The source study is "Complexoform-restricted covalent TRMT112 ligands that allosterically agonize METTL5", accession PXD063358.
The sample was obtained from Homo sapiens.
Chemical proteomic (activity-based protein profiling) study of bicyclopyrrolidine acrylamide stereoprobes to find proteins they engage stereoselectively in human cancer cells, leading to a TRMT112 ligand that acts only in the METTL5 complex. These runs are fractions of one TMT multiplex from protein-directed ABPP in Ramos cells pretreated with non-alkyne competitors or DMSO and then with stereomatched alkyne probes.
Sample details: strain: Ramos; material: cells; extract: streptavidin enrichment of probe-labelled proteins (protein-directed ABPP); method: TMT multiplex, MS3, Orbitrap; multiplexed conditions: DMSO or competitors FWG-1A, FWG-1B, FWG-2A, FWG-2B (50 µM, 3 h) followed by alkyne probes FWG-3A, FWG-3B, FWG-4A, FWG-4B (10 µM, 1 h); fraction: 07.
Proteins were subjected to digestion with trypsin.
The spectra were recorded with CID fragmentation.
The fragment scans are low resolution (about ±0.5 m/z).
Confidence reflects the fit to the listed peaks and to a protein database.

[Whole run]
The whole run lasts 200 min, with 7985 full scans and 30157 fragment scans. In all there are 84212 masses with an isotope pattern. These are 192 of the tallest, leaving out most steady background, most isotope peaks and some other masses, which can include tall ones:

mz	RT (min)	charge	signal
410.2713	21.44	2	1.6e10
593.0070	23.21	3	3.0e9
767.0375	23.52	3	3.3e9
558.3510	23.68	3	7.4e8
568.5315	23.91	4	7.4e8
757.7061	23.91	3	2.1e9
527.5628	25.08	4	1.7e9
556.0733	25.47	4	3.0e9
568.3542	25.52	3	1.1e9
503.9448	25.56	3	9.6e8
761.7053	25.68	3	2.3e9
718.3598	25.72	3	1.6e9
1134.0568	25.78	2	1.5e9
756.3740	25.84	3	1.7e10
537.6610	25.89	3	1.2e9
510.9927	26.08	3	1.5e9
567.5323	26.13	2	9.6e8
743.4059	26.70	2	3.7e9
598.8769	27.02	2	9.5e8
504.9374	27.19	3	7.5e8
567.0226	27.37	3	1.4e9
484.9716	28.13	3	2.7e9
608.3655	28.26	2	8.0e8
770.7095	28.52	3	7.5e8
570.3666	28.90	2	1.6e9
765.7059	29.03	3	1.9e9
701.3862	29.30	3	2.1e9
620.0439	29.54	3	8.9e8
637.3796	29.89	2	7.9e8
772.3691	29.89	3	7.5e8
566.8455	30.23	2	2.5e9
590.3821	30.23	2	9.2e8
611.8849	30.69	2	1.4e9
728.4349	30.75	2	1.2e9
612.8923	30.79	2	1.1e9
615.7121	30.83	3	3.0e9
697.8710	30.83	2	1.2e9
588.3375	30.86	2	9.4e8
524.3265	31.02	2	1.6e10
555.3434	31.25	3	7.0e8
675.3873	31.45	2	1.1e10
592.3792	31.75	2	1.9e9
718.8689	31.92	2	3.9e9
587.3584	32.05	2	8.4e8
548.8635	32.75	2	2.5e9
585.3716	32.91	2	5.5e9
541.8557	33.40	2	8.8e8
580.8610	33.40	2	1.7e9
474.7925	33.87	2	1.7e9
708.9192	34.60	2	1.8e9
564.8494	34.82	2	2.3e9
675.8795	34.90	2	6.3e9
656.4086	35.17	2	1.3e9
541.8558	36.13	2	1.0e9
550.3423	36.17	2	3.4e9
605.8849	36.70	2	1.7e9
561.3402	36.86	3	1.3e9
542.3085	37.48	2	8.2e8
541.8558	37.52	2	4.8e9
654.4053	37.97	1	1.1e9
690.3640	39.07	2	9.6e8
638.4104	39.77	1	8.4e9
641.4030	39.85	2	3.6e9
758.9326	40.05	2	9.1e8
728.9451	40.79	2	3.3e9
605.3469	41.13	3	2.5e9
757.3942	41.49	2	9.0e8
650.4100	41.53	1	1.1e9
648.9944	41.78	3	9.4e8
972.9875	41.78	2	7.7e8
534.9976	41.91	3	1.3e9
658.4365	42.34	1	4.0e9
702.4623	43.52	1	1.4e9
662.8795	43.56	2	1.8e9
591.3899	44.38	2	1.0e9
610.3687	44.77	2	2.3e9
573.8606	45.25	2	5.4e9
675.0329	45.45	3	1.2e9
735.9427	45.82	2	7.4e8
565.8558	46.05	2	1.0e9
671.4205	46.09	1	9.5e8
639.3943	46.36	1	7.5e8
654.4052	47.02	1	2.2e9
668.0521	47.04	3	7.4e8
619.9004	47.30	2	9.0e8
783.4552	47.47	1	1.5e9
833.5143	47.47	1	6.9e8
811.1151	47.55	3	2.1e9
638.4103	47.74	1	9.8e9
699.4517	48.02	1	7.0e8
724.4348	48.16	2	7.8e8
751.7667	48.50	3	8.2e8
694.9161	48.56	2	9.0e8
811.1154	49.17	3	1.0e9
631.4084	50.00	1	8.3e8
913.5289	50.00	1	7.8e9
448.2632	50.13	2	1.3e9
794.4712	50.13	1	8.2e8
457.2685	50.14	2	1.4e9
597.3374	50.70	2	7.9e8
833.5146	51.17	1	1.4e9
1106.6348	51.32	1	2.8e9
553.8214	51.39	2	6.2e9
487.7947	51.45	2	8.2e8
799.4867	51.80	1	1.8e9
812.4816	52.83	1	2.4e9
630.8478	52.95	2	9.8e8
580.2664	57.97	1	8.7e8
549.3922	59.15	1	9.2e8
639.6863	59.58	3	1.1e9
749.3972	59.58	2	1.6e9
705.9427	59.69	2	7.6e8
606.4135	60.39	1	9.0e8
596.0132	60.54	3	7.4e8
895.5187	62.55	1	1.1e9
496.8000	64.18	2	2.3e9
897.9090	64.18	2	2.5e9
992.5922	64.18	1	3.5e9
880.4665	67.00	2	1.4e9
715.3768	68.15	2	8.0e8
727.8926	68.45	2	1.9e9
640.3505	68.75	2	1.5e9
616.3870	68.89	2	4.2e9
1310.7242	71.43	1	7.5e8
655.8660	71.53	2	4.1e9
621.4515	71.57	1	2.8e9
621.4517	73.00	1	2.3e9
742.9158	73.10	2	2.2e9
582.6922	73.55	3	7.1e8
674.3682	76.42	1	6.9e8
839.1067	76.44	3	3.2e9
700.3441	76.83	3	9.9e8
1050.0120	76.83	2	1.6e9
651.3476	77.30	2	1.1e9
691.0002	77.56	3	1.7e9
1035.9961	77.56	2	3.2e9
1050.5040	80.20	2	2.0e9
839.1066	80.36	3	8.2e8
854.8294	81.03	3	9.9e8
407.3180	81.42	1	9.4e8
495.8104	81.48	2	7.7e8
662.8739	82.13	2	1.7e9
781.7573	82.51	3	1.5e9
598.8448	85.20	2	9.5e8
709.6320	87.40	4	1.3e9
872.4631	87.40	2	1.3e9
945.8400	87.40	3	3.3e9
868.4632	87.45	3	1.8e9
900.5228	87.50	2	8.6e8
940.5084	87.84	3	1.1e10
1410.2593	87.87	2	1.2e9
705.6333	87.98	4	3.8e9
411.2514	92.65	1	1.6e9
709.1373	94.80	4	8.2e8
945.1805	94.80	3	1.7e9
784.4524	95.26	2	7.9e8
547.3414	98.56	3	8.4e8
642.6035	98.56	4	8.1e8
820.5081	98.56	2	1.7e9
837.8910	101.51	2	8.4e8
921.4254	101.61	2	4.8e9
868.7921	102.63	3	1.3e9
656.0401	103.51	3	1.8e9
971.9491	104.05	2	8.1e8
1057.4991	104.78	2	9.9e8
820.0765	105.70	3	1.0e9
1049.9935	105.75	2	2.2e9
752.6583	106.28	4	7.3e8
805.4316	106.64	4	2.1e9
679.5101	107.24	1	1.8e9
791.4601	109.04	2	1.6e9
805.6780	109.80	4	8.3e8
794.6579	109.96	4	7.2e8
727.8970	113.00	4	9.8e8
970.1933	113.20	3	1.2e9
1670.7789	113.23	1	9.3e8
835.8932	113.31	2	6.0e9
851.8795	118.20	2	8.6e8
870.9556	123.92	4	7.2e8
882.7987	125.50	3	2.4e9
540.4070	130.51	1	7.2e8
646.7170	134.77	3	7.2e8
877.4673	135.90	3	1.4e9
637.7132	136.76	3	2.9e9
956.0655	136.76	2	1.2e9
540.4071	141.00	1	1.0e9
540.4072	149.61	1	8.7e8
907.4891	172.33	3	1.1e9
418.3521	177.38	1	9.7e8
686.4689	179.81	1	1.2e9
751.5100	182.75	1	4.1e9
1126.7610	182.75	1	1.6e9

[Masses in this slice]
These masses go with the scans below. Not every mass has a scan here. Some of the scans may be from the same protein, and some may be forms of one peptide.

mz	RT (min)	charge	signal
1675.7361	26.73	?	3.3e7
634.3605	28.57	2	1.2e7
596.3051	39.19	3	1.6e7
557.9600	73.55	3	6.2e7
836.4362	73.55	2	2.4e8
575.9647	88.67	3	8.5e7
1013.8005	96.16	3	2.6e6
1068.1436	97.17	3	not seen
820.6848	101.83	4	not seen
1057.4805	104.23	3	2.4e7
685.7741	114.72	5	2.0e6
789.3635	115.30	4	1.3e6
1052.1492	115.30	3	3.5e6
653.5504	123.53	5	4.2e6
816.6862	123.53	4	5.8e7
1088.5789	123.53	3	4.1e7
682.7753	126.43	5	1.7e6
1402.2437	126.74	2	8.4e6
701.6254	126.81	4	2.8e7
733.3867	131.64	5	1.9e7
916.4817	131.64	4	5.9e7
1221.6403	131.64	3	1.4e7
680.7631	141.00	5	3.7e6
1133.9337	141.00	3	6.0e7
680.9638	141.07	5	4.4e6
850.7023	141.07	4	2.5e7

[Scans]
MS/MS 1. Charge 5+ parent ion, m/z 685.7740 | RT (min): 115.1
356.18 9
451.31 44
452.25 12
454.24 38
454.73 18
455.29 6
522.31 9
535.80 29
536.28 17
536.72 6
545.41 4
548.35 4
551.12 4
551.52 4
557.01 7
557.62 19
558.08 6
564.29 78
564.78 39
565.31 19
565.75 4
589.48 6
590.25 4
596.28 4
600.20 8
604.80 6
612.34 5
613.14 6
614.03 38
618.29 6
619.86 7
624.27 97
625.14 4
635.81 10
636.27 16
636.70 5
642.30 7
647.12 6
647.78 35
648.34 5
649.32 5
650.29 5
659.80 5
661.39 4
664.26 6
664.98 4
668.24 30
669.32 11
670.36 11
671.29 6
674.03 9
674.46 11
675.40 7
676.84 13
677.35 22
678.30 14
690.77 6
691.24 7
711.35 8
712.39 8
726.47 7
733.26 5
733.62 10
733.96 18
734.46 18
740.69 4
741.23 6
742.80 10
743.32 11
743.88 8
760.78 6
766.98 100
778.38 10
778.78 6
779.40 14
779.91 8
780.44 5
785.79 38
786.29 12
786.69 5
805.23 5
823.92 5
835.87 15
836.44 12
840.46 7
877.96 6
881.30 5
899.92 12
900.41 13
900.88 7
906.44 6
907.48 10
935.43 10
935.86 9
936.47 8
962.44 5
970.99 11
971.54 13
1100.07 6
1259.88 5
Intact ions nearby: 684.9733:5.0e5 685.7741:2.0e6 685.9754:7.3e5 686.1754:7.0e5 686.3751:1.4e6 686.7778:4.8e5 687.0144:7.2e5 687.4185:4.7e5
ID: (tmtpro)-GYVK(tmtpro)DVDDGLQAAEEVGYPVM(ox)IK(tmtpro) - 0.99
Peaks accounted for:
ion	m/z
y3²⁺	356.18
y1	451.31
y1 13C	452.25
y5²⁺	454.24
y6²⁺	535.80
y2	564.29
a3	596.28
y8²⁺	614.03
b3	624.27
b3 13C	625.14
b6²⁺	635.81
y3	711.35
y11²⁺	778.38
b9²⁺	779.40
b10²⁺	835.87
y13²⁺	877.96
b11²⁺	900.41
y5	907.48
b12²⁺	935.43
b13²⁺	970.99
b15²⁺	1100.07

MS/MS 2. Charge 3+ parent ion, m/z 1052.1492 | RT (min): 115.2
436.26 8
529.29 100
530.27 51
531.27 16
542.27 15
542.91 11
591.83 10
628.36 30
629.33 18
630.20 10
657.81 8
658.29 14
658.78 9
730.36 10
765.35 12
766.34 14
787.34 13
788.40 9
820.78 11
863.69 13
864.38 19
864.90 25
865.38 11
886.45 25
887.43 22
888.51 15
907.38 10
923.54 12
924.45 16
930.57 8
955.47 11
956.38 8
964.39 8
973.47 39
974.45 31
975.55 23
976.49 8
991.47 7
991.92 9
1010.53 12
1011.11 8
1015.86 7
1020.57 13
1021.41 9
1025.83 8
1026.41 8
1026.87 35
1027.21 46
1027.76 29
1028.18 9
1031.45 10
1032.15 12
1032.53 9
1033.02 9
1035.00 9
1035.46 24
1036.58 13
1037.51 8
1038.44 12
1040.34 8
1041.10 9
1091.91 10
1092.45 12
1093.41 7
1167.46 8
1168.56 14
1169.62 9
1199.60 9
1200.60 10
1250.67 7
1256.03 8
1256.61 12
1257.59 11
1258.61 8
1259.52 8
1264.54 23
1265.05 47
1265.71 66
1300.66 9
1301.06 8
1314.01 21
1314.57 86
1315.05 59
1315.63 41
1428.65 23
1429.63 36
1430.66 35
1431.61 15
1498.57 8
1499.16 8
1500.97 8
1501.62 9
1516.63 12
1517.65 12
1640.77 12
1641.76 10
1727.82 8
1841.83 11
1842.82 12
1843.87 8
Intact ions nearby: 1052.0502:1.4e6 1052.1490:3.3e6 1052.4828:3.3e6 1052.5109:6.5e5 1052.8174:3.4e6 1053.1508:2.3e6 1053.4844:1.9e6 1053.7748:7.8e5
ID: (tmtpro)-MMYGVSPWGDSPIDFEDSAHVPC(cam)PR - 0.99
Peaks accounted for:
ion	m/z
b1	436.26
y4	529.29
y5	628.36
y11²⁺ or b9²⁺	657.81
b3	730.36
y6	765.35
b4	787.34
b4 13C	788.40
y15²⁺	864.38
b5	886.45
y24³⁺	907.38
y8	923.54
b6-H2O	955.47
b6-H2O 13C	956.38
b6	973.47
b6 13C	974.45
y9	1038.44
y10	1167.46
b8	1256.61
b8 13C	1257.59
b20²⁺	1264.54
y11	1314.57
b10	1428.65
y12	1429.63
y12 13C	1430.66
y16	1841.83
y16 13C	1842.82

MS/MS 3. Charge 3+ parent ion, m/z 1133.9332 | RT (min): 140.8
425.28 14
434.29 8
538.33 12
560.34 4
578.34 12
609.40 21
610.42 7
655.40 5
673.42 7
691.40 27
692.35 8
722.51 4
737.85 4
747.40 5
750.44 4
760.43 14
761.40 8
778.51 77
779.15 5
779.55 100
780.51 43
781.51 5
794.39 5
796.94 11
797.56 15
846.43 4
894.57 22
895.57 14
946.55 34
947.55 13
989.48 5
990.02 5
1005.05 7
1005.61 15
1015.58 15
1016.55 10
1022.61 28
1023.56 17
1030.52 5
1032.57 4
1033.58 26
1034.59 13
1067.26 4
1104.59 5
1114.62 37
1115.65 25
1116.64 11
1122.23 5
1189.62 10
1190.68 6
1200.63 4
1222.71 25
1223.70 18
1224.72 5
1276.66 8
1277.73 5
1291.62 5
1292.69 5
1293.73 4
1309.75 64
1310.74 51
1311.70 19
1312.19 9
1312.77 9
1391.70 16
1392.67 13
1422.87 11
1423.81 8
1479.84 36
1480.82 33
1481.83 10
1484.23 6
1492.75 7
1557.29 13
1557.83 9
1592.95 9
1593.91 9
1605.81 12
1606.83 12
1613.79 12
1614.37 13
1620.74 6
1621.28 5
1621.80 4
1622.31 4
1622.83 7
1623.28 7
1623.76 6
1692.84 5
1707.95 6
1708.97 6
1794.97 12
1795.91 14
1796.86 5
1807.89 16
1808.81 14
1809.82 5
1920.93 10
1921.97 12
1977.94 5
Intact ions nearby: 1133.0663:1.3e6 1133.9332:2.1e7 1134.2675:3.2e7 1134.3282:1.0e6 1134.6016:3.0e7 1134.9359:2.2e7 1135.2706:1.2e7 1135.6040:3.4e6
ID: (tmtpro)-EGSLSPASVGSDTLSDLGISSLQDGLALHIR - 0.99
Peaks accounted for:
ion	m/z
y3	425.28
b1	434.29
y4	538.33
b3-H2O	560.34
b3	578.34
y5	609.40
y5 13C	610.42
y12²⁺	655.40
b4-H2O	673.42
b4	691.40
b4 13C	692.35
y6	722.51
a5	750.44
b5-H2O	760.43
b5-H2O 13C	761.40
b5	778.51
y7	779.55
y7 13C	780.51
y15²⁺	796.94
y8	894.57
y8 13C	895.57
b7	946.55
b7 13C	947.55
y19²⁺	1005.05
b8-H2O	1015.58
b8-H2O 13C	1016.55
y9	1022.61
y9 13C	1023.56
b8	1033.58
b8 13C	1034.59
b9-H2O	1114.62
b9-H2O 13C	1115.65
b10	1189.62
b10 13C	1190.68
y11	1222.71
y11 13C	1223.70
b11	1276.66
b11 13C	1277.73
y12	1309.75
y12 13C	1310.74
b12	1391.70
b12 13C	1392.67
y13	1422.87
y13 13C	1423.81
y14	1479.84
y14 13C	1480.82
b13	1492.75
b29²⁺	1557.29
y15	1592.95
y15 13C	1593.91
b14	1605.81
b14 13C	1606.83
b30²⁺	1613.79
b15	1692.84
y16	1707.95
y16 13C	1708.97
y17	1794.97
y17 13C	1795.91
b16	1807.89
b16 13C	1808.81
b17	1920.93
b17 13C	1921.97
b18	1977.94

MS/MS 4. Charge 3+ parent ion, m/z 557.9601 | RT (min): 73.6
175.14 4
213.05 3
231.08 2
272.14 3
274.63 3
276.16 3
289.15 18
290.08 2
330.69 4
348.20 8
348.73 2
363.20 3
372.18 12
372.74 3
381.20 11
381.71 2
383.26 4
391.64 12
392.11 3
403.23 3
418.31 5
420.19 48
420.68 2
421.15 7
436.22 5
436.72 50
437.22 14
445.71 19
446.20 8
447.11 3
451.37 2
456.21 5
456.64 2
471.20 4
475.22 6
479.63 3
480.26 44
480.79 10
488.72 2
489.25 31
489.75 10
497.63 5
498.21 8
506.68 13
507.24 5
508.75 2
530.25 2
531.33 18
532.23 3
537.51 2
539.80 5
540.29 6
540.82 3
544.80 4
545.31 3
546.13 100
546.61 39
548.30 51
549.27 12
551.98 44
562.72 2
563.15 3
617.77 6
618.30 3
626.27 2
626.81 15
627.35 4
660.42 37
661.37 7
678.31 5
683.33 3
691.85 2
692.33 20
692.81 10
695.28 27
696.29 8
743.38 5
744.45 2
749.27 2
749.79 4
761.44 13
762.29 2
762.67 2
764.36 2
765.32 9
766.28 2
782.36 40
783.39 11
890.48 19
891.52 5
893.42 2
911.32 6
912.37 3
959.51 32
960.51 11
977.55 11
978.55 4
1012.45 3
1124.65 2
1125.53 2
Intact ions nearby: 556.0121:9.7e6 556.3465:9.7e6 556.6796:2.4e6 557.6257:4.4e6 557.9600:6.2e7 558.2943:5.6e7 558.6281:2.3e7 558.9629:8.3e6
ID: (tmtpro)-LLETESFQMNR - 0.99
Peaks accounted for:
ion	m/z
y1	175.14
y2-NH3	272.14
y2	289.15
y5²⁺	348.20
b4²⁺	381.20
y6²⁺	391.64
b1	418.31
y3	420.19
b5-H2O²⁺	436.72
b5²⁺	445.71
y7²⁺	456.21
b6-H2O²⁺	480.26
b6²⁺	489.25
y8-NH3²⁺ or y8-H2O²⁺	498.21
y8²⁺	506.68
y4-H2O	530.25
b2	531.33
b2 13C	532.23
y4	548.30
y4 13C	549.27
precursor-H2O³⁺	551.98
b8²⁺	626.81
b3	660.42
b3 13C	661.37
b9²⁺	692.33
y5	695.28
y5 13C	696.29
b4	761.44
b4 13C	762.29
y6-H2O	764.36
y6-NH3	765.32
y6-NH3 13C	766.28
y6	782.36
y6 13C	783.39
b5	890.48
b5 13C	891.52
y7-H2O	893.42
y7	911.32
y7 13C	912.37
b6-H2O	959.51
b6-H2O 13C	960.51
b6	977.55
b6 13C	978.55
y8	1012.45
b7	1124.65

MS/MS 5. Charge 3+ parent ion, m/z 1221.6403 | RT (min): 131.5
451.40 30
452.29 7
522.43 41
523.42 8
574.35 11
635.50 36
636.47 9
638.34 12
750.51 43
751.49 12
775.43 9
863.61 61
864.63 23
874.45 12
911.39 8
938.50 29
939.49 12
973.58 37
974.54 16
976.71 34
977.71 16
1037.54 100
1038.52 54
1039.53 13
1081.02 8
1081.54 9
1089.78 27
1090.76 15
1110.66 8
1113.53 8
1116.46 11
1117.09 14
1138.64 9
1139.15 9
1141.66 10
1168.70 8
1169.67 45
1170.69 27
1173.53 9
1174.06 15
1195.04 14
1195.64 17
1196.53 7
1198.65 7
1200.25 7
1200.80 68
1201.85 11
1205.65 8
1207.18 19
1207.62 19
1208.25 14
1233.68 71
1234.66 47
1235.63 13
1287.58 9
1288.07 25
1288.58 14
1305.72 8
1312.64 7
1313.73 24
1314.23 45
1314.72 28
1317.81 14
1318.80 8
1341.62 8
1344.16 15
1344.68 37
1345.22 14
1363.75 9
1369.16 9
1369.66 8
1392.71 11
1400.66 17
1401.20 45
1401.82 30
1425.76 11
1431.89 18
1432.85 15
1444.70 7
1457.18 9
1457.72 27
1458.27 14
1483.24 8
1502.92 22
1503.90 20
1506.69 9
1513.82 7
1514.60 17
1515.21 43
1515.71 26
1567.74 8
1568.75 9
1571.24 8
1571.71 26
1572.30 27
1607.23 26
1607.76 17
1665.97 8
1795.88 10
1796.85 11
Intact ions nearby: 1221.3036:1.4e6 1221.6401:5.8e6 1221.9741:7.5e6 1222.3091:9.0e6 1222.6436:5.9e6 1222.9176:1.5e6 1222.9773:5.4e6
ID: (tmtpro)-M(ox)ADHYVPVPGGPNNNNYANVELILDIAK(tmtpro) - 0.99
Peaks accounted for:
ion	m/z
y1	451.40
y2	522.43
y3	635.50
y3 13C	636.47
b3	638.34
y4	750.51
y4 13C	751.49
b4	775.43
y5	863.61
y5 13C	864.63
b5	938.50
b5 13C	939.49
y6	976.71
y6 13C	977.71
b6	1037.54
b6 13C	1038.52
b17²⁺	1081.02
y7	1089.78
y7 13C	1090.76
y18²⁺	1138.64
b19²⁺	1173.53
y8-H2O	1200.80
y8-H2O 13C	1201.85
a8	1205.65
b8	1233.68
b8 13C	1234.66
b21²⁺	1287.58
b9-H2O	1312.64
y22²⁺	1313.73
y9	1317.81
y9 13C	1318.80
b22²⁺	1344.16
b10-H2O	1369.66
b23²⁺	1400.66
y10	1431.89
y10 13C	1432.85
b11	1444.70
b24²⁺	1457.18
y11	1502.92
y11 13C	1503.90
b25²⁺	1515.21
b26²⁺ or y26²⁺	1571.24
y12	1665.97

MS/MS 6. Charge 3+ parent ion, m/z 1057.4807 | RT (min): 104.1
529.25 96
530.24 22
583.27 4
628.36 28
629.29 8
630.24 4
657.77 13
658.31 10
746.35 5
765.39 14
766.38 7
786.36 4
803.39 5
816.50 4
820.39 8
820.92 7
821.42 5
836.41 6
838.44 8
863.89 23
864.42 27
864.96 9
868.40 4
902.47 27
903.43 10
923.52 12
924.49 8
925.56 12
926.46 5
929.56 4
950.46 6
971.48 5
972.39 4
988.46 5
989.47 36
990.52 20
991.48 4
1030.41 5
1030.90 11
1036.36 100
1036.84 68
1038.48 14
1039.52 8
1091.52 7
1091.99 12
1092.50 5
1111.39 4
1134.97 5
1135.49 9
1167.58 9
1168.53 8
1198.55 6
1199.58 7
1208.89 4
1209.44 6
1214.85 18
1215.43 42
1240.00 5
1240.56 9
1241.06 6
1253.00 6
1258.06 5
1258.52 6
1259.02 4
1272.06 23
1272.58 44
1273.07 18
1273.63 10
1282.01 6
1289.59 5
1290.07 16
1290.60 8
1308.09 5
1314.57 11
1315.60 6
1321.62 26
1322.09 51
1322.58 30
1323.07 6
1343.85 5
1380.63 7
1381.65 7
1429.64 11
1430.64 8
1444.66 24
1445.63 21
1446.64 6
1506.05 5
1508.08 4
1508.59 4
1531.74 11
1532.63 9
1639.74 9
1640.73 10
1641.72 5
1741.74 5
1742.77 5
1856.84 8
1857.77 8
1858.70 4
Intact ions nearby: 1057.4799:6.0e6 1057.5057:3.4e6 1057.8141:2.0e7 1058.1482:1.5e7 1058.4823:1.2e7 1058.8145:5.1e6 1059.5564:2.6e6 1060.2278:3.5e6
Against scan 2, this peptide measures about 15.99 Da heavier. Shared peaks include that scan's y5, y6, y8, y9, y10, y11, y12 and y15²⁺. Shifted by that mass: that scan's b3 to 746.35, b4 to 803.39, b5 to 902.47, b6 to 989.47, b8 to 1272.58.
ID: (tmtpro)-MM(ox)YGVSPWGDSPIDFEDSAHVPC(cam)PR - 0.60; (tmtpro)-M(ox)MYGVSPWGDSPIDFEDSAHVPC(cam)PR - 0.40
Peaks accounted for under the best match:
ion	m/z
y4	529.25
y4 13C	530.24
b2	583.27
y5	628.36
y5 13C	629.29
y11²⁺	657.77
b3	746.35
y6	765.39
y6 13C	766.38
b4	803.39
y14²⁺	820.39
y7	836.41
y15²⁺	863.89
b5	902.47
b5 13C	903.43
y8	923.52
y8 13C	924.49
b6-H2O	971.48
b6	989.47
b6 13C	990.52
y9	1038.48
y9 13C	1039.52
y19²⁺	1091.52
y20²⁺	1135.49
y10	1167.58
y10 13C	1168.53
b20²⁺	1272.06
b8	1272.58
y11	1314.57
y11 13C	1315.60
b21²⁺	1322.09
y12	1429.64
y12 13C	1430.64
b10	1444.66
b10 13C	1445.63
b11	1531.74
b11 13C	1532.63
y14	1639.74
y14 13C	1640.73
b13	1741.74
b13 13C	1742.77
b14	1856.84
b14 13C	1857.77

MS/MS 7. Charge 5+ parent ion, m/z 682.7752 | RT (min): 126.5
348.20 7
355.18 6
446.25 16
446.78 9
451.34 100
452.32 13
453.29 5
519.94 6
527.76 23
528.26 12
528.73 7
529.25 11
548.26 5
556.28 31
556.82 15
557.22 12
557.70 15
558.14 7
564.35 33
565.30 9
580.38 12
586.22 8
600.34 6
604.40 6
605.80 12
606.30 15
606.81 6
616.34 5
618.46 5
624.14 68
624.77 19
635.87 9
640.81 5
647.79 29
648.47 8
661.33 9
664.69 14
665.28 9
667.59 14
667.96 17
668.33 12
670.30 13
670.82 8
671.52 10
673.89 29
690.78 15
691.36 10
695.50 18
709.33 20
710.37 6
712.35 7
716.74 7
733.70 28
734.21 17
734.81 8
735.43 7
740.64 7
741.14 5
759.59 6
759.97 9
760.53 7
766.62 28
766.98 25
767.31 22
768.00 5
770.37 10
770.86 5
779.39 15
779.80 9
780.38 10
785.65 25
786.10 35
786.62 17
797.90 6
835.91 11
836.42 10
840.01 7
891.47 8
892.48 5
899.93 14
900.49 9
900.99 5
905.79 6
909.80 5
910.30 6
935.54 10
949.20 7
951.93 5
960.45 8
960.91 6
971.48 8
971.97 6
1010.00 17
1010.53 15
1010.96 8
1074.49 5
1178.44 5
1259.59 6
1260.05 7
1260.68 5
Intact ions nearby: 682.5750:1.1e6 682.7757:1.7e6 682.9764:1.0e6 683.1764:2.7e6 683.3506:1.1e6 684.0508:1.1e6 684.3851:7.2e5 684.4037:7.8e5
ID: (tmtpro)-GYVK(tmtpro)DVDDGLQAAEEVGYPVMIK(tmtpro) via the M+1 peak - 0.99
Peaks accounted for:
ion	m/z
y1	451.34
y1 13C	452.32
y7²⁺	556.28
y2	564.35
y2 13C	565.30
b3-H2O or y8²⁺	606.30
b3	624.14
b6²⁺	635.87
y3	695.50
y11²⁺	770.37
b10²⁺	835.91
b11²⁺	899.93
b12²⁺	935.54
b13²⁺	971.48

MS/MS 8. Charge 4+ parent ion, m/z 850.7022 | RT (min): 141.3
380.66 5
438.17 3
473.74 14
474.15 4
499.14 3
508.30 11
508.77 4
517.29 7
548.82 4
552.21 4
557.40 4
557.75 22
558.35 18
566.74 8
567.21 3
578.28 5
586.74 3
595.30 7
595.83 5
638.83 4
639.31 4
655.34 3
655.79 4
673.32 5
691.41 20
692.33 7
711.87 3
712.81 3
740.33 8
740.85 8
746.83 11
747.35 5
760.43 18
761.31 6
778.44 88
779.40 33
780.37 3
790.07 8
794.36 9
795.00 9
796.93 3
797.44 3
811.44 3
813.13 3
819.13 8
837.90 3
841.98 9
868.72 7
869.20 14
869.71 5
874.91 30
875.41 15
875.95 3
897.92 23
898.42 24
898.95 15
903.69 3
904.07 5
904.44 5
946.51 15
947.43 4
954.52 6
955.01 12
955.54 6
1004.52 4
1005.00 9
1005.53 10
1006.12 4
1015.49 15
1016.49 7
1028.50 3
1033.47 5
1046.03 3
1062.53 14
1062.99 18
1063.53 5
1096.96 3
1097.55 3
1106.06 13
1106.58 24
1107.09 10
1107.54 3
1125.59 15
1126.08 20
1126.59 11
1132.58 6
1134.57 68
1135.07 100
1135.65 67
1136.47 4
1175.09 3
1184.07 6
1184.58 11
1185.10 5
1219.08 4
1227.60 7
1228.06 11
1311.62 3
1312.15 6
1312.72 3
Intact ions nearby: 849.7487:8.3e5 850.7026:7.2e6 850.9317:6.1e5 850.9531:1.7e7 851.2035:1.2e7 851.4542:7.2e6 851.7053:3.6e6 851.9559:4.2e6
Same neutral mass as scan 3, at another charge and at about the same time. Recurring here: that scan's b3, b4, b5, b7, b8, y15²⁺ and y19²⁺.
ID: (tmtpro)-EGSLSPASVGSDTLSDLGISSLQDGLALHIR - 0.99
Peaks accounted for:
ion	m/z
b3	578.28
b4	691.41
b4 13C	692.33
b5-H2O	760.43
b5-H2O 13C	761.31
b5	778.44
y23³⁺	790.07
y15²⁺	796.93
y26³⁺	874.91
b6	875.41
b7	946.51
b7 13C	947.43
y18²⁺	955.01
y9-H2O	1004.52
y19²⁺	1005.00
b8-H2O	1015.49
b8-H2O 13C	1016.49
b8	1033.47
b19²⁺	1046.03
y20²⁺	1062.99
y21²⁺	1106.58
y22-H2O²⁺	1125.59
b9	1132.58
y22²⁺	1135.07
y10	1135.65
y10 13C	1136.47
y23²⁺	1184.58
y24²⁺	1228.06

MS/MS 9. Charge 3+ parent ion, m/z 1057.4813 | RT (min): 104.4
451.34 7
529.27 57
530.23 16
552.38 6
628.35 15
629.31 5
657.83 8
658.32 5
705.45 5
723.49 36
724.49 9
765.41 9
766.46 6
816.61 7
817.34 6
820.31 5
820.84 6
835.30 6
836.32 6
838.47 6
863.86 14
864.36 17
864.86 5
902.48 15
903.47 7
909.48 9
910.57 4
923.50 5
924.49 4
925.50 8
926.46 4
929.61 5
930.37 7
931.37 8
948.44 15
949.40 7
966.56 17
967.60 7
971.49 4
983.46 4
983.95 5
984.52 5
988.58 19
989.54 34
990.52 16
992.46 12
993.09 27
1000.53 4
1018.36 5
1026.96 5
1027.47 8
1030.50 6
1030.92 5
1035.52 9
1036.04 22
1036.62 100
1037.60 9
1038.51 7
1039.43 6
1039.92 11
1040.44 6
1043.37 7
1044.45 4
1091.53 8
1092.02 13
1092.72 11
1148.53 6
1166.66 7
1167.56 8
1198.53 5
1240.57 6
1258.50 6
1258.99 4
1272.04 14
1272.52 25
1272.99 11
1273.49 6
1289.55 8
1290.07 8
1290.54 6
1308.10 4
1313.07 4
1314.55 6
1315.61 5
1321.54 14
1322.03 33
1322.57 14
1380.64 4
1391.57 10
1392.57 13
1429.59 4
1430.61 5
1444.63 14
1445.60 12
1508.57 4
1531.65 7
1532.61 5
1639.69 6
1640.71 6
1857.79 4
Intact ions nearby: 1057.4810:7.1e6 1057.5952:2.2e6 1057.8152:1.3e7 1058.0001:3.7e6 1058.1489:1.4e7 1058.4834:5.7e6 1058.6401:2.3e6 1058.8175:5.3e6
Relative to scan 2, this peptide measures about 16.00 Da heavier. Recurring here: that scan's y4, y5, y6, y8, y10, y11, y12 and y15²⁺. Shifted by that mass: that scan's b5 to 902.48, b6 to 989.54, b10 to 1444.63.
ID: (tmtpro)-MM(ox)YGVSPWGDSPIDFEDSAHVPC(cam)PR - 0.55; (tmtpro)-M(ox)MYGVSPWGDSPIDFEDSAHVPC(cam)PR - 0.45
Peaks accounted for under the best match:
ion	m/z
y4	529.27
y4 13C	530.23
y5	628.35
y5 13C	629.31
y11²⁺	657.83
y6	765.41
y6 13C	766.46
y14²⁺	820.31
y15²⁺	864.36
b5	902.48
b5 13C	903.47
y8	923.50
y8 13C	924.49
b6-H2O	971.49
b6	989.54
b6 13C	990.52
y19²⁺	1091.53
y10	1167.56
b20²⁺	1272.04
y11	1314.55
y11 13C	1315.61
b21²⁺	1322.03
y12	1429.59
y12 13C	1430.61
b10	1444.63
b10 13C	1445.60
b11	1531.65
b11 13C	1532.61
y14	1639.69
y14 13C	1640.71

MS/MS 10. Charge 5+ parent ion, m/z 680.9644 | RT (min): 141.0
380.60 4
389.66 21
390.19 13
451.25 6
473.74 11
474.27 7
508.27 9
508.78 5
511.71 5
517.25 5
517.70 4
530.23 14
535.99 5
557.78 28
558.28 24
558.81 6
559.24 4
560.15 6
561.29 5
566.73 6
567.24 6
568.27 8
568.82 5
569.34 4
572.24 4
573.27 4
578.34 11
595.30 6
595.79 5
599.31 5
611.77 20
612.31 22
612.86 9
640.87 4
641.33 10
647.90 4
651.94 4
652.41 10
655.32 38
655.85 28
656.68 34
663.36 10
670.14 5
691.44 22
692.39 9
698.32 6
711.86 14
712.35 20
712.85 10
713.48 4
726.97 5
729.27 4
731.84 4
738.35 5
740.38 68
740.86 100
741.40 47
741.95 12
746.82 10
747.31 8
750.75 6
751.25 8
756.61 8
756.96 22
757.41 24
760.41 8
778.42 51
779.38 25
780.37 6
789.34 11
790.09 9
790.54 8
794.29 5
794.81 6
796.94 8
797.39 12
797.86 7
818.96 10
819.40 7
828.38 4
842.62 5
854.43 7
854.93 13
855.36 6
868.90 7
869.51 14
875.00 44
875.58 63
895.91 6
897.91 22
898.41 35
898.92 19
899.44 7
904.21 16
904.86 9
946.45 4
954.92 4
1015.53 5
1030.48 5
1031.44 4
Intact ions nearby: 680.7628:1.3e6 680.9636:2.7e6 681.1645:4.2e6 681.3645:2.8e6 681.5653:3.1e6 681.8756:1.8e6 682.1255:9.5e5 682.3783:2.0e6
ID: (tmtpro)-EGSLSPASVGSDTLSDLGISSLQDGLALHIR via the M+1 peak - 0.99
Peaks accounted for:
ion	m/z
b3	578.34
y12²⁺	655.32
b4	691.44
b4 13C	692.39
y14²⁺	740.38
y22³⁺	756.96
b5	778.42
y16²⁺	854.93
y26³⁺	875.00
b6	875.58
y17²⁺	898.41
b7	946.45

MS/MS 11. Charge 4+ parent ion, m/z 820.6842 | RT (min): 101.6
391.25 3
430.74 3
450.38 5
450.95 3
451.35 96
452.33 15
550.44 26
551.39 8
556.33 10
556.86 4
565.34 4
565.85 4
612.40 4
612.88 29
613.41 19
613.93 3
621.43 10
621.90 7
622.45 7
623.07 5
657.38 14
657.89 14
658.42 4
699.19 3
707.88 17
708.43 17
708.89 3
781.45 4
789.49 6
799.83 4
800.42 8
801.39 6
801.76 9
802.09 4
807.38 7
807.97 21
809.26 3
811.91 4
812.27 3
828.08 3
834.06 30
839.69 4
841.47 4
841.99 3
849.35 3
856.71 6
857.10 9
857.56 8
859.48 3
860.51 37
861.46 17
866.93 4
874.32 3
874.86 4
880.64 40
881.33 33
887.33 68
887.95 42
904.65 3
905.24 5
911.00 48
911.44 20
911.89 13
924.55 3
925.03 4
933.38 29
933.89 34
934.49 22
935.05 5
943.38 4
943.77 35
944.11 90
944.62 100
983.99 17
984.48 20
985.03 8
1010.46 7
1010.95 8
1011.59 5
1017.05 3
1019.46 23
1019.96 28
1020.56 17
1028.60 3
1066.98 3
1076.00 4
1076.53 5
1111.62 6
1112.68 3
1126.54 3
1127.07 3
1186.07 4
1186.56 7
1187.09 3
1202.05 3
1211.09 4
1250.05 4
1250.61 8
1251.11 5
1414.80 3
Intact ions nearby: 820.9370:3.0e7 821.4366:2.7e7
ID: (tmtpro)-IIEEAPATIATPAVFEHM(ox)EQC(cam)AVK(tmtpro) - 0.99
Peaks accounted for:
ion	m/z
y1	451.35
y1 13C	452.33
y2	550.44
y2 13C	551.39
y3	621.43
b10²⁺	657.38
y4	781.45
b4	789.49
b5	860.51
b5 13C	861.46
y13²⁺	933.89
y14²⁺	984.48
y15²⁺	1019.96
b7	1028.60
b8-H2O	1111.62
b8-H2O 13C	1112.68
b20²⁺	1250.61
b11	1414.80

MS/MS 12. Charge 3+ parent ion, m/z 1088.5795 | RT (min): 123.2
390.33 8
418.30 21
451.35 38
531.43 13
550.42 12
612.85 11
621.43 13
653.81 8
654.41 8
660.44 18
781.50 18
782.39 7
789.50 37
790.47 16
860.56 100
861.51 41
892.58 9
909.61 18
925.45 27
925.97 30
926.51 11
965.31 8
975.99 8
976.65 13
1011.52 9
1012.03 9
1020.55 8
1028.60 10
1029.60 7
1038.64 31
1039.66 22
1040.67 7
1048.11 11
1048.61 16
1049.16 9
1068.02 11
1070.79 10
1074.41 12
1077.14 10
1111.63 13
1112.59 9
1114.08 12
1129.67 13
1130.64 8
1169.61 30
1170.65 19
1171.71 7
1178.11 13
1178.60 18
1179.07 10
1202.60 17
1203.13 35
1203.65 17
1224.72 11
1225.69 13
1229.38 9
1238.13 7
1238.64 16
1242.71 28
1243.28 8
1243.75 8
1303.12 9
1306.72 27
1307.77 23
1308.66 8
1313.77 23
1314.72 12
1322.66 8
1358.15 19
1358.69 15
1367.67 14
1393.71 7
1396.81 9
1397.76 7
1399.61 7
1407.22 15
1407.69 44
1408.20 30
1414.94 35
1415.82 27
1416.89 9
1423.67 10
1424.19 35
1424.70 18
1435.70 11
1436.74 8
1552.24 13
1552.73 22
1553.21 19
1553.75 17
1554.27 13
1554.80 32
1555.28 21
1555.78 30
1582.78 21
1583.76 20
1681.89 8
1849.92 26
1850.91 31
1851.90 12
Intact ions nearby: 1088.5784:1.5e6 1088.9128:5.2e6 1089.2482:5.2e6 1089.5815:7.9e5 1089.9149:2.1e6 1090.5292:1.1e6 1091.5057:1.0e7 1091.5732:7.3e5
Compared with scan 11, the neutral mass is about 15.99 Da lighter. Recurring here: that scan's b4, b5, b7, b11, y1, y2, y3 and y4. Moved by the same mass, divided by the ion's charge: that scan's y13²⁺ to 925.97, y14²⁺ to 975.99, y15²⁺ to 1011.52.
ID: (tmtpro)-IIEEAPATIATPAVFEHMEQC(cam)AVK(tmtpro) - 0.99
Peaks accounted for:
ion	m/z
a1	390.33
b1	418.30
y1	451.35
b2	531.43
y2	550.42
y3	621.43
b3	660.44
y4	781.50
y4 13C	782.39
b4	789.50
b4 13C	790.47
b5	860.56
b5 13C	861.51
y5	909.61
y13²⁺	925.97
y14²⁺	975.99
y15²⁺	1011.52
y6-H2O	1020.55
b7	1028.60
b7 13C	1029.60
y6	1038.64
y6 13C	1039.66
b17²⁺	1048.11
y16²⁺	1068.02
b8-H2O	1111.63
b8-H2O 13C	1112.59
b18²⁺	1114.08
b8	1129.67
b8 13C	1130.64
y7	1169.61
y7 13C	1170.65
b19²⁺	1178.60
y19²⁺	1202.60
b9-H2O	1224.72
y20²⁺	1238.13
y8	1306.72
y8 13C	1307.77
b10	1313.77
b10 13C	1314.72
y22²⁺	1367.67
b11-H2O	1396.81
b11-H2O 13C	1397.76
b23²⁺	1407.69
b11	1414.94
b11 13C	1415.82
y23²⁺	1424.19
y9	1435.70
y9 13C	1436.74
y10	1582.78
y10 13C	1583.76
y11	1681.89
y13	1849.92
y13 13C	1850.91

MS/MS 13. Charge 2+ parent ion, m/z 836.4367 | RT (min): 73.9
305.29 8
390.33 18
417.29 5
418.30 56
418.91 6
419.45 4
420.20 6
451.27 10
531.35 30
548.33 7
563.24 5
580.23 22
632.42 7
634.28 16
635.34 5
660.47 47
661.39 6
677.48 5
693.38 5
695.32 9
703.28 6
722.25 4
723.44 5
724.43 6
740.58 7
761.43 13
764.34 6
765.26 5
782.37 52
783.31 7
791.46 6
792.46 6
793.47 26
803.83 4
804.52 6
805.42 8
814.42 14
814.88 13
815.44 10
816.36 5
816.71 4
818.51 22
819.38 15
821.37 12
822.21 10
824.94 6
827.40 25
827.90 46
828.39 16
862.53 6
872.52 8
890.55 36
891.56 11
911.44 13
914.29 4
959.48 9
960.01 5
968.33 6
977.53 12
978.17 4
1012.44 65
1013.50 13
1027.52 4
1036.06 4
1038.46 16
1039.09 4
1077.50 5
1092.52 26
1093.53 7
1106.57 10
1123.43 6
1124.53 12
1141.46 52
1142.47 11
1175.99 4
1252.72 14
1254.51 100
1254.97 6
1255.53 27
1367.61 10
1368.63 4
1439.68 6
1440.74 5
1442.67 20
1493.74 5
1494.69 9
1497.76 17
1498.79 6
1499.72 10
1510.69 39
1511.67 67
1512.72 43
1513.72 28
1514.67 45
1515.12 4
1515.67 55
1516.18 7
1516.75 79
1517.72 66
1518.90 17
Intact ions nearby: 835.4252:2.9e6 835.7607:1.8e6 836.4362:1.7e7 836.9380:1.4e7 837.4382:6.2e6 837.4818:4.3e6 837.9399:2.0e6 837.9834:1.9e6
Same neutral mass as scan 4, at another charge and at about the same time. Recurring here: scan 4's b6, b7, y3, y4, y5, y6, y7 and y8.
ID: (tmtpro)-LLETESFQMNR - 0.99
Peaks accounted for:
ion	m/z
a1	390.33
b1	418.30
y3	420.20
b2	531.35
y4	548.33
a3	632.42
b3	660.47
b3 13C	661.39
y5	695.32
b4	761.43
y6-H2O	764.34
y6	782.37
y6 13C	783.31
precursor-H2O²⁺	827.90
a5	862.53
b5-H2O	872.52
b5	890.55
b5 13C	891.56
y7	911.44
b6-H2O	959.48
b6	977.53
y8	1012.44
y8 13C	1013.50
b7-H2O	1106.57
y9-H2O	1123.43
b7	1124.53
y9	1141.46
y9 13C	1142.47
b8	1252.72
y10	1254.51
b10	1497.76
b10 13C	1498.79

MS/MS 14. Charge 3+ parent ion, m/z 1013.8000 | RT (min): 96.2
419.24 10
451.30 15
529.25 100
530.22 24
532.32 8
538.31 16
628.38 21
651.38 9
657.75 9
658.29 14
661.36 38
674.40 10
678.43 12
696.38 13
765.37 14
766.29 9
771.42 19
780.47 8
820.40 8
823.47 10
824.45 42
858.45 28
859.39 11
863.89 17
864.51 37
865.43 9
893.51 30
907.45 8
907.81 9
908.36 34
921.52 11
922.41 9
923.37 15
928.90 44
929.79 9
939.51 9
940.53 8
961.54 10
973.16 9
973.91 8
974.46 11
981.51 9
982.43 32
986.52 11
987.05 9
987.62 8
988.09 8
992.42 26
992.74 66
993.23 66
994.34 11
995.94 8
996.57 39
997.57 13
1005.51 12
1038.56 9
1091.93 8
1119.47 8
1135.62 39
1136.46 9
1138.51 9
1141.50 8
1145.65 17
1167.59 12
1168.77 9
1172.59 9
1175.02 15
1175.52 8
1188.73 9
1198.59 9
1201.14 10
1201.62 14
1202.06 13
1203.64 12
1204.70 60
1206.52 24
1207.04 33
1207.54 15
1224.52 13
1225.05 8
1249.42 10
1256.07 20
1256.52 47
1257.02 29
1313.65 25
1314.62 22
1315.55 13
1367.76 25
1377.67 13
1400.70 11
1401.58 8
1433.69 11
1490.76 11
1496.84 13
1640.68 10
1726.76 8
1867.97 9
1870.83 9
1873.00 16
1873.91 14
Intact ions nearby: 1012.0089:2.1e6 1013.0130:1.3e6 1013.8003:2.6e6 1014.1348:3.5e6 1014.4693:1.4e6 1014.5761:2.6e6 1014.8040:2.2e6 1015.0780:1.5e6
Against scan 2, this peptide measures about 115.05 Da lighter. The peaks in common include that scan's y4, y5, y6, y8, y9, y10 and y11. Moved by the same mass: scan 2's b5 to 771.42 (b4 here), b6 to 858.45 (b5 here), b8 to 1141.50 (b7 here), b10 to 1313.65 (b9 here), y16 to 1726.76 (y15 here).
ID: (tmtpro)-M(ox)YGVSPWGDSPIDFEDSAHVPC(cam)PR - 0.98
Peaks accounted for:
ion	m/z
y4	529.25
y4 13C	530.22
y5	628.38
y6	765.37
y6 13C	766.29
b4	771.42
y14²⁺	820.40
b5	858.45
b5 13C	859.39
y15²⁺ or b13²⁺	863.89
y16²⁺	921.52
y8	923.37
b15-H2O²⁺	992.74
y9	1038.56
b18²⁺	1138.51
b7	1141.50
y10	1167.59
y10 13C	1168.77
y21-H2O²⁺	1175.52
b8	1198.59
b19²⁺	1206.52
b20²⁺	1256.52
b9	1313.65
y11	1314.62
y11 13C	1315.55
b10	1400.70
b10 13C	1401.58
y15	1726.76
b14	1873.00
b14 13C	1873.91

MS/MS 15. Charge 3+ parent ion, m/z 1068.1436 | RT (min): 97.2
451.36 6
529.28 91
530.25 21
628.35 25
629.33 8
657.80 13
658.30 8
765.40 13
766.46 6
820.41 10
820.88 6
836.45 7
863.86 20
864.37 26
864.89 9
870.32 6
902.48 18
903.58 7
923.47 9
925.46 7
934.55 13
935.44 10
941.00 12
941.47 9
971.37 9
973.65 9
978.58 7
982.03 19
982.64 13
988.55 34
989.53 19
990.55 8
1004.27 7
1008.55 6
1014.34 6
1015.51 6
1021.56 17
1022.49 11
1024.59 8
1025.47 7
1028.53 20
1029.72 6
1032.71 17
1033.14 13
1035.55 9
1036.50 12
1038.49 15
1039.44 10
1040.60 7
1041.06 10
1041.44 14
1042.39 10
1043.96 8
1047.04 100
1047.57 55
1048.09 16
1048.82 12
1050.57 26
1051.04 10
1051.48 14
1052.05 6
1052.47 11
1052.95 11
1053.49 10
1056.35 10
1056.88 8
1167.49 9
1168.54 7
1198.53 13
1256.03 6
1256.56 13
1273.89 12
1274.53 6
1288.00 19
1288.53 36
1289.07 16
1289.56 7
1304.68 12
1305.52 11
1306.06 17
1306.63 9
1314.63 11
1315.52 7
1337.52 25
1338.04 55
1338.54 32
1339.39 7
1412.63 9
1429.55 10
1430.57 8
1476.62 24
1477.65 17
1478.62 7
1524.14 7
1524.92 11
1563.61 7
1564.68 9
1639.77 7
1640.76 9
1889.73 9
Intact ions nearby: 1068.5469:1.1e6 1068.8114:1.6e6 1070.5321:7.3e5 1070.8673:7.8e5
ID: (tmtpro)-MM(ox)YGVSPW(diox)GDSPIDFEDSAHVPC(cam)PR - 0.45; (tmtpro)-M(ox)MYGVSPW(diox)GDSPIDFEDSAHVPC(cam)PR - 0.40; anything else - 0.15
Peaks accounted for under the best match:
ion	m/z
y4	529.28
y4 13C	530.25
y5	628.35
y5 13C	629.33
y11²⁺	657.80
y6	765.40
y6 13C	766.46
y14²⁺	820.41
y7	836.45
y15²⁺	864.37
b5	902.48
b5 13C	903.58
y8	923.47
y17-H2O²⁺	941.00
y9	1038.49
y9 13C	1039.44
y10	1167.49
y10 13C	1168.54
b20²⁺	1288.53
b8	1304.68
b8 13C	1305.52
y11	1314.63
y11 13C	1315.52
b21²⁺	1338.04
y12-NH3	1412.63
y12	1429.55
y12 13C	1430.57
b10	1476.62
b10 13C	1477.65
b11	1563.61
y14	1639.77
y14 13C	1640.76

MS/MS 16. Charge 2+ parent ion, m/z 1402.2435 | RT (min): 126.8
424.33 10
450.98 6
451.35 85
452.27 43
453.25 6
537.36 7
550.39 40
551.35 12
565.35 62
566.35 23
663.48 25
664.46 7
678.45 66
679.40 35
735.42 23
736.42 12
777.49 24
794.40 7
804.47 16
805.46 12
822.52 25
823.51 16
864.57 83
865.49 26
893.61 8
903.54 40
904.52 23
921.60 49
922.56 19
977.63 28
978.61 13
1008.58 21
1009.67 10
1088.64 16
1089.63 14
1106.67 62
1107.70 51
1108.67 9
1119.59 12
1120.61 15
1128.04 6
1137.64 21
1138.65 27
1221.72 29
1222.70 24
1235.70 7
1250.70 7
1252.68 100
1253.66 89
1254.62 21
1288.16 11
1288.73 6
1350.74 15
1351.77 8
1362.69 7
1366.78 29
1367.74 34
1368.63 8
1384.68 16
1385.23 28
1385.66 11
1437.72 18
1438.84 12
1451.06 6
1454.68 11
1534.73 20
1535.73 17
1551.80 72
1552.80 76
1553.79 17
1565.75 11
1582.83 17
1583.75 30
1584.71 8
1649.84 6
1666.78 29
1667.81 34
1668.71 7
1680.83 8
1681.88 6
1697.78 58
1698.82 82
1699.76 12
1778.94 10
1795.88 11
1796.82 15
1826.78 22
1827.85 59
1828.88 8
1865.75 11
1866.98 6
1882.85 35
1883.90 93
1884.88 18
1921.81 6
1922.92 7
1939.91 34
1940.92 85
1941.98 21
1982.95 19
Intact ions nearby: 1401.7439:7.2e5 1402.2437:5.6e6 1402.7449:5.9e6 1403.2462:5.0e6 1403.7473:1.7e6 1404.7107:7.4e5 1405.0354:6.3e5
ID: (tmtpro)-FIIGSVSEDNSEDEISNLVK(tmtpro) - 0.99
Peaks accounted for:
ion	m/z
a1	424.33
y1	451.35
a2	537.36
y2	550.39
y2 13C	551.35
b2	565.35
b2 13C	566.35
y3	663.48
y3 13C	664.46
b3	678.45
b3 13C	679.40
b4	735.42
b4 13C	736.42
y4	777.49
a5	794.40
b5-H2O	804.47
b5	822.52
b5 13C	823.51
y5	864.57
y5 13C	865.49
a6	893.61
b6-H2O	903.54
b6-H2O 13C	904.52
b6	921.60
b6 13C	922.56
y6	977.63
y6 13C	978.61
b7	1008.58
b7 13C	1009.67
y7-H2O	1088.64
y7	1106.67
y7 13C	1107.70
b8-H2O	1119.59
b8	1137.64
y8	1221.72
y8 13C	1222.70
b9-NH3	1235.70
b9	1252.68
b9 13C	1253.66
y9	1350.74
y9 13C	1351.77
b10	1366.78
y10	1437.72
y10 13C	1438.84
y11	1551.80
y11 13C	1552.80
b12-NH3	1565.75
b12	1582.83
y12-NH3	1649.84
y12	1666.78
y12 13C	1667.81
b13-NH3	1680.83
b13-NH3 13C	1681.88
b13	1697.78
y13-NH3	1778.94
y13	1795.88
b14	1826.78
y14	1882.85
b15-H2O	1921.81
b15-NH3	1922.92
b15	1939.91

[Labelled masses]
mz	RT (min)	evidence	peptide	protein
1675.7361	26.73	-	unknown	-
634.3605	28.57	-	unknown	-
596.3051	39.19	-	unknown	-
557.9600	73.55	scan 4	(tmtpro)-LLETESFQMNR	ACACA
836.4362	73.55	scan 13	(tmtpro)-LLETESFQMNR	ACACA
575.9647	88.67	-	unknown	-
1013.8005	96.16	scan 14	(tmtpro)-M(ox)YGVSPWGDSPIDFEDSAHVPC(cam)PR	ACACA
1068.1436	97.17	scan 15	(tmtpro)-MM(ox)YGVSPW(diox)GDSPIDFEDSAHVPC(cam)PR (site uncertain)	ACACA
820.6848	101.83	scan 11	(tmtpro)-IIEEAPATIATPAVFEHM(ox)EQC(cam)AVK(tmtpro)	ACACA
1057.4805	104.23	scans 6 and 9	(tmtpro)-MM(ox)YGVSPWGDSPIDFEDSAHVPC(cam)PR (site uncertain)	ACACA
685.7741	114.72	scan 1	(tmtpro)-GYVK(tmtpro)DVDDGLQAAEEVGYPVM(ox)IK(tmtpro)	ACACA
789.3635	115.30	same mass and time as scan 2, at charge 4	(tmtpro)-MMYGVSPWGDSPIDFEDSAHVPC(cam)PR	ACACA
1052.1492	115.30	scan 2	(tmtpro)-MMYGVSPWGDSPIDFEDSAHVPC(cam)PR	ACACA
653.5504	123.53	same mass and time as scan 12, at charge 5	(tmtpro)-IIEEAPATIATPAVFEHMEQC(cam)AVK(tmtpro)	ACACA
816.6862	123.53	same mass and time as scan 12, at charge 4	(tmtpro)-IIEEAPATIATPAVFEHMEQC(cam)AVK(tmtpro)	ACACA
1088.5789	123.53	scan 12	(tmtpro)-IIEEAPATIATPAVFEHMEQC(cam)AVK(tmtpro)	ACACA
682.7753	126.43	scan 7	(tmtpro)-GYVK(tmtpro)DVDDGLQAAEEVGYPVMIK(tmtpro) via the M+1 peak	ACACA
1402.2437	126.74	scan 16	(tmtpro)-FIIGSVSEDNSEDEISNLVK(tmtpro)	ACACA
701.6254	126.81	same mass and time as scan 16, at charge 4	(tmtpro)-FIIGSVSEDNSEDEISNLVK(tmtpro)	ACACA
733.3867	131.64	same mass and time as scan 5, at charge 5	(tmtpro)-M(ox)ADHYVPVPGGPNNNNYANVELILDIAK(tmtpro)	ACACA
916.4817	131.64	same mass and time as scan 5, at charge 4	(tmtpro)-M(ox)ADHYVPVPGGPNNNNYANVELILDIAK(tmtpro)	ACACA
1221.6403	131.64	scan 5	(tmtpro)-M(ox)ADHYVPVPGGPNNNNYANVELILDIAK(tmtpro)	ACACA
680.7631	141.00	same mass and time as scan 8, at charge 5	(tmtpro)-EGSLSPASVGSDTLSDLGISSLQDGLALHIR	ACACA
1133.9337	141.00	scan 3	(tmtpro)-EGSLSPASVGSDTLSDLGISSLQDGLALHIR	ACACA
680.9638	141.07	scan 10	(tmtpro)-EGSLSPASVGSDTLSDLGISSLQDGLALHIR via the M+1 peak	ACACA
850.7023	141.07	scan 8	(tmtpro)-EGSLSPASVGSDTLSDLGISSLQDGLALHIR	ACACA

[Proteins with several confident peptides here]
- Scans 1, 2, 3, 4, 5, 6, 7, 8, 9, 10, 11, 12, 13, 14, 15 and 16: 8 peptides of Acetyl-CoA carboxylase 1 (ACACA, Q13085). These scans cover residues 19-38, 46-76, 171-198, 289-311, 387-410, 478-502 and 597-607 of its 2346 residues.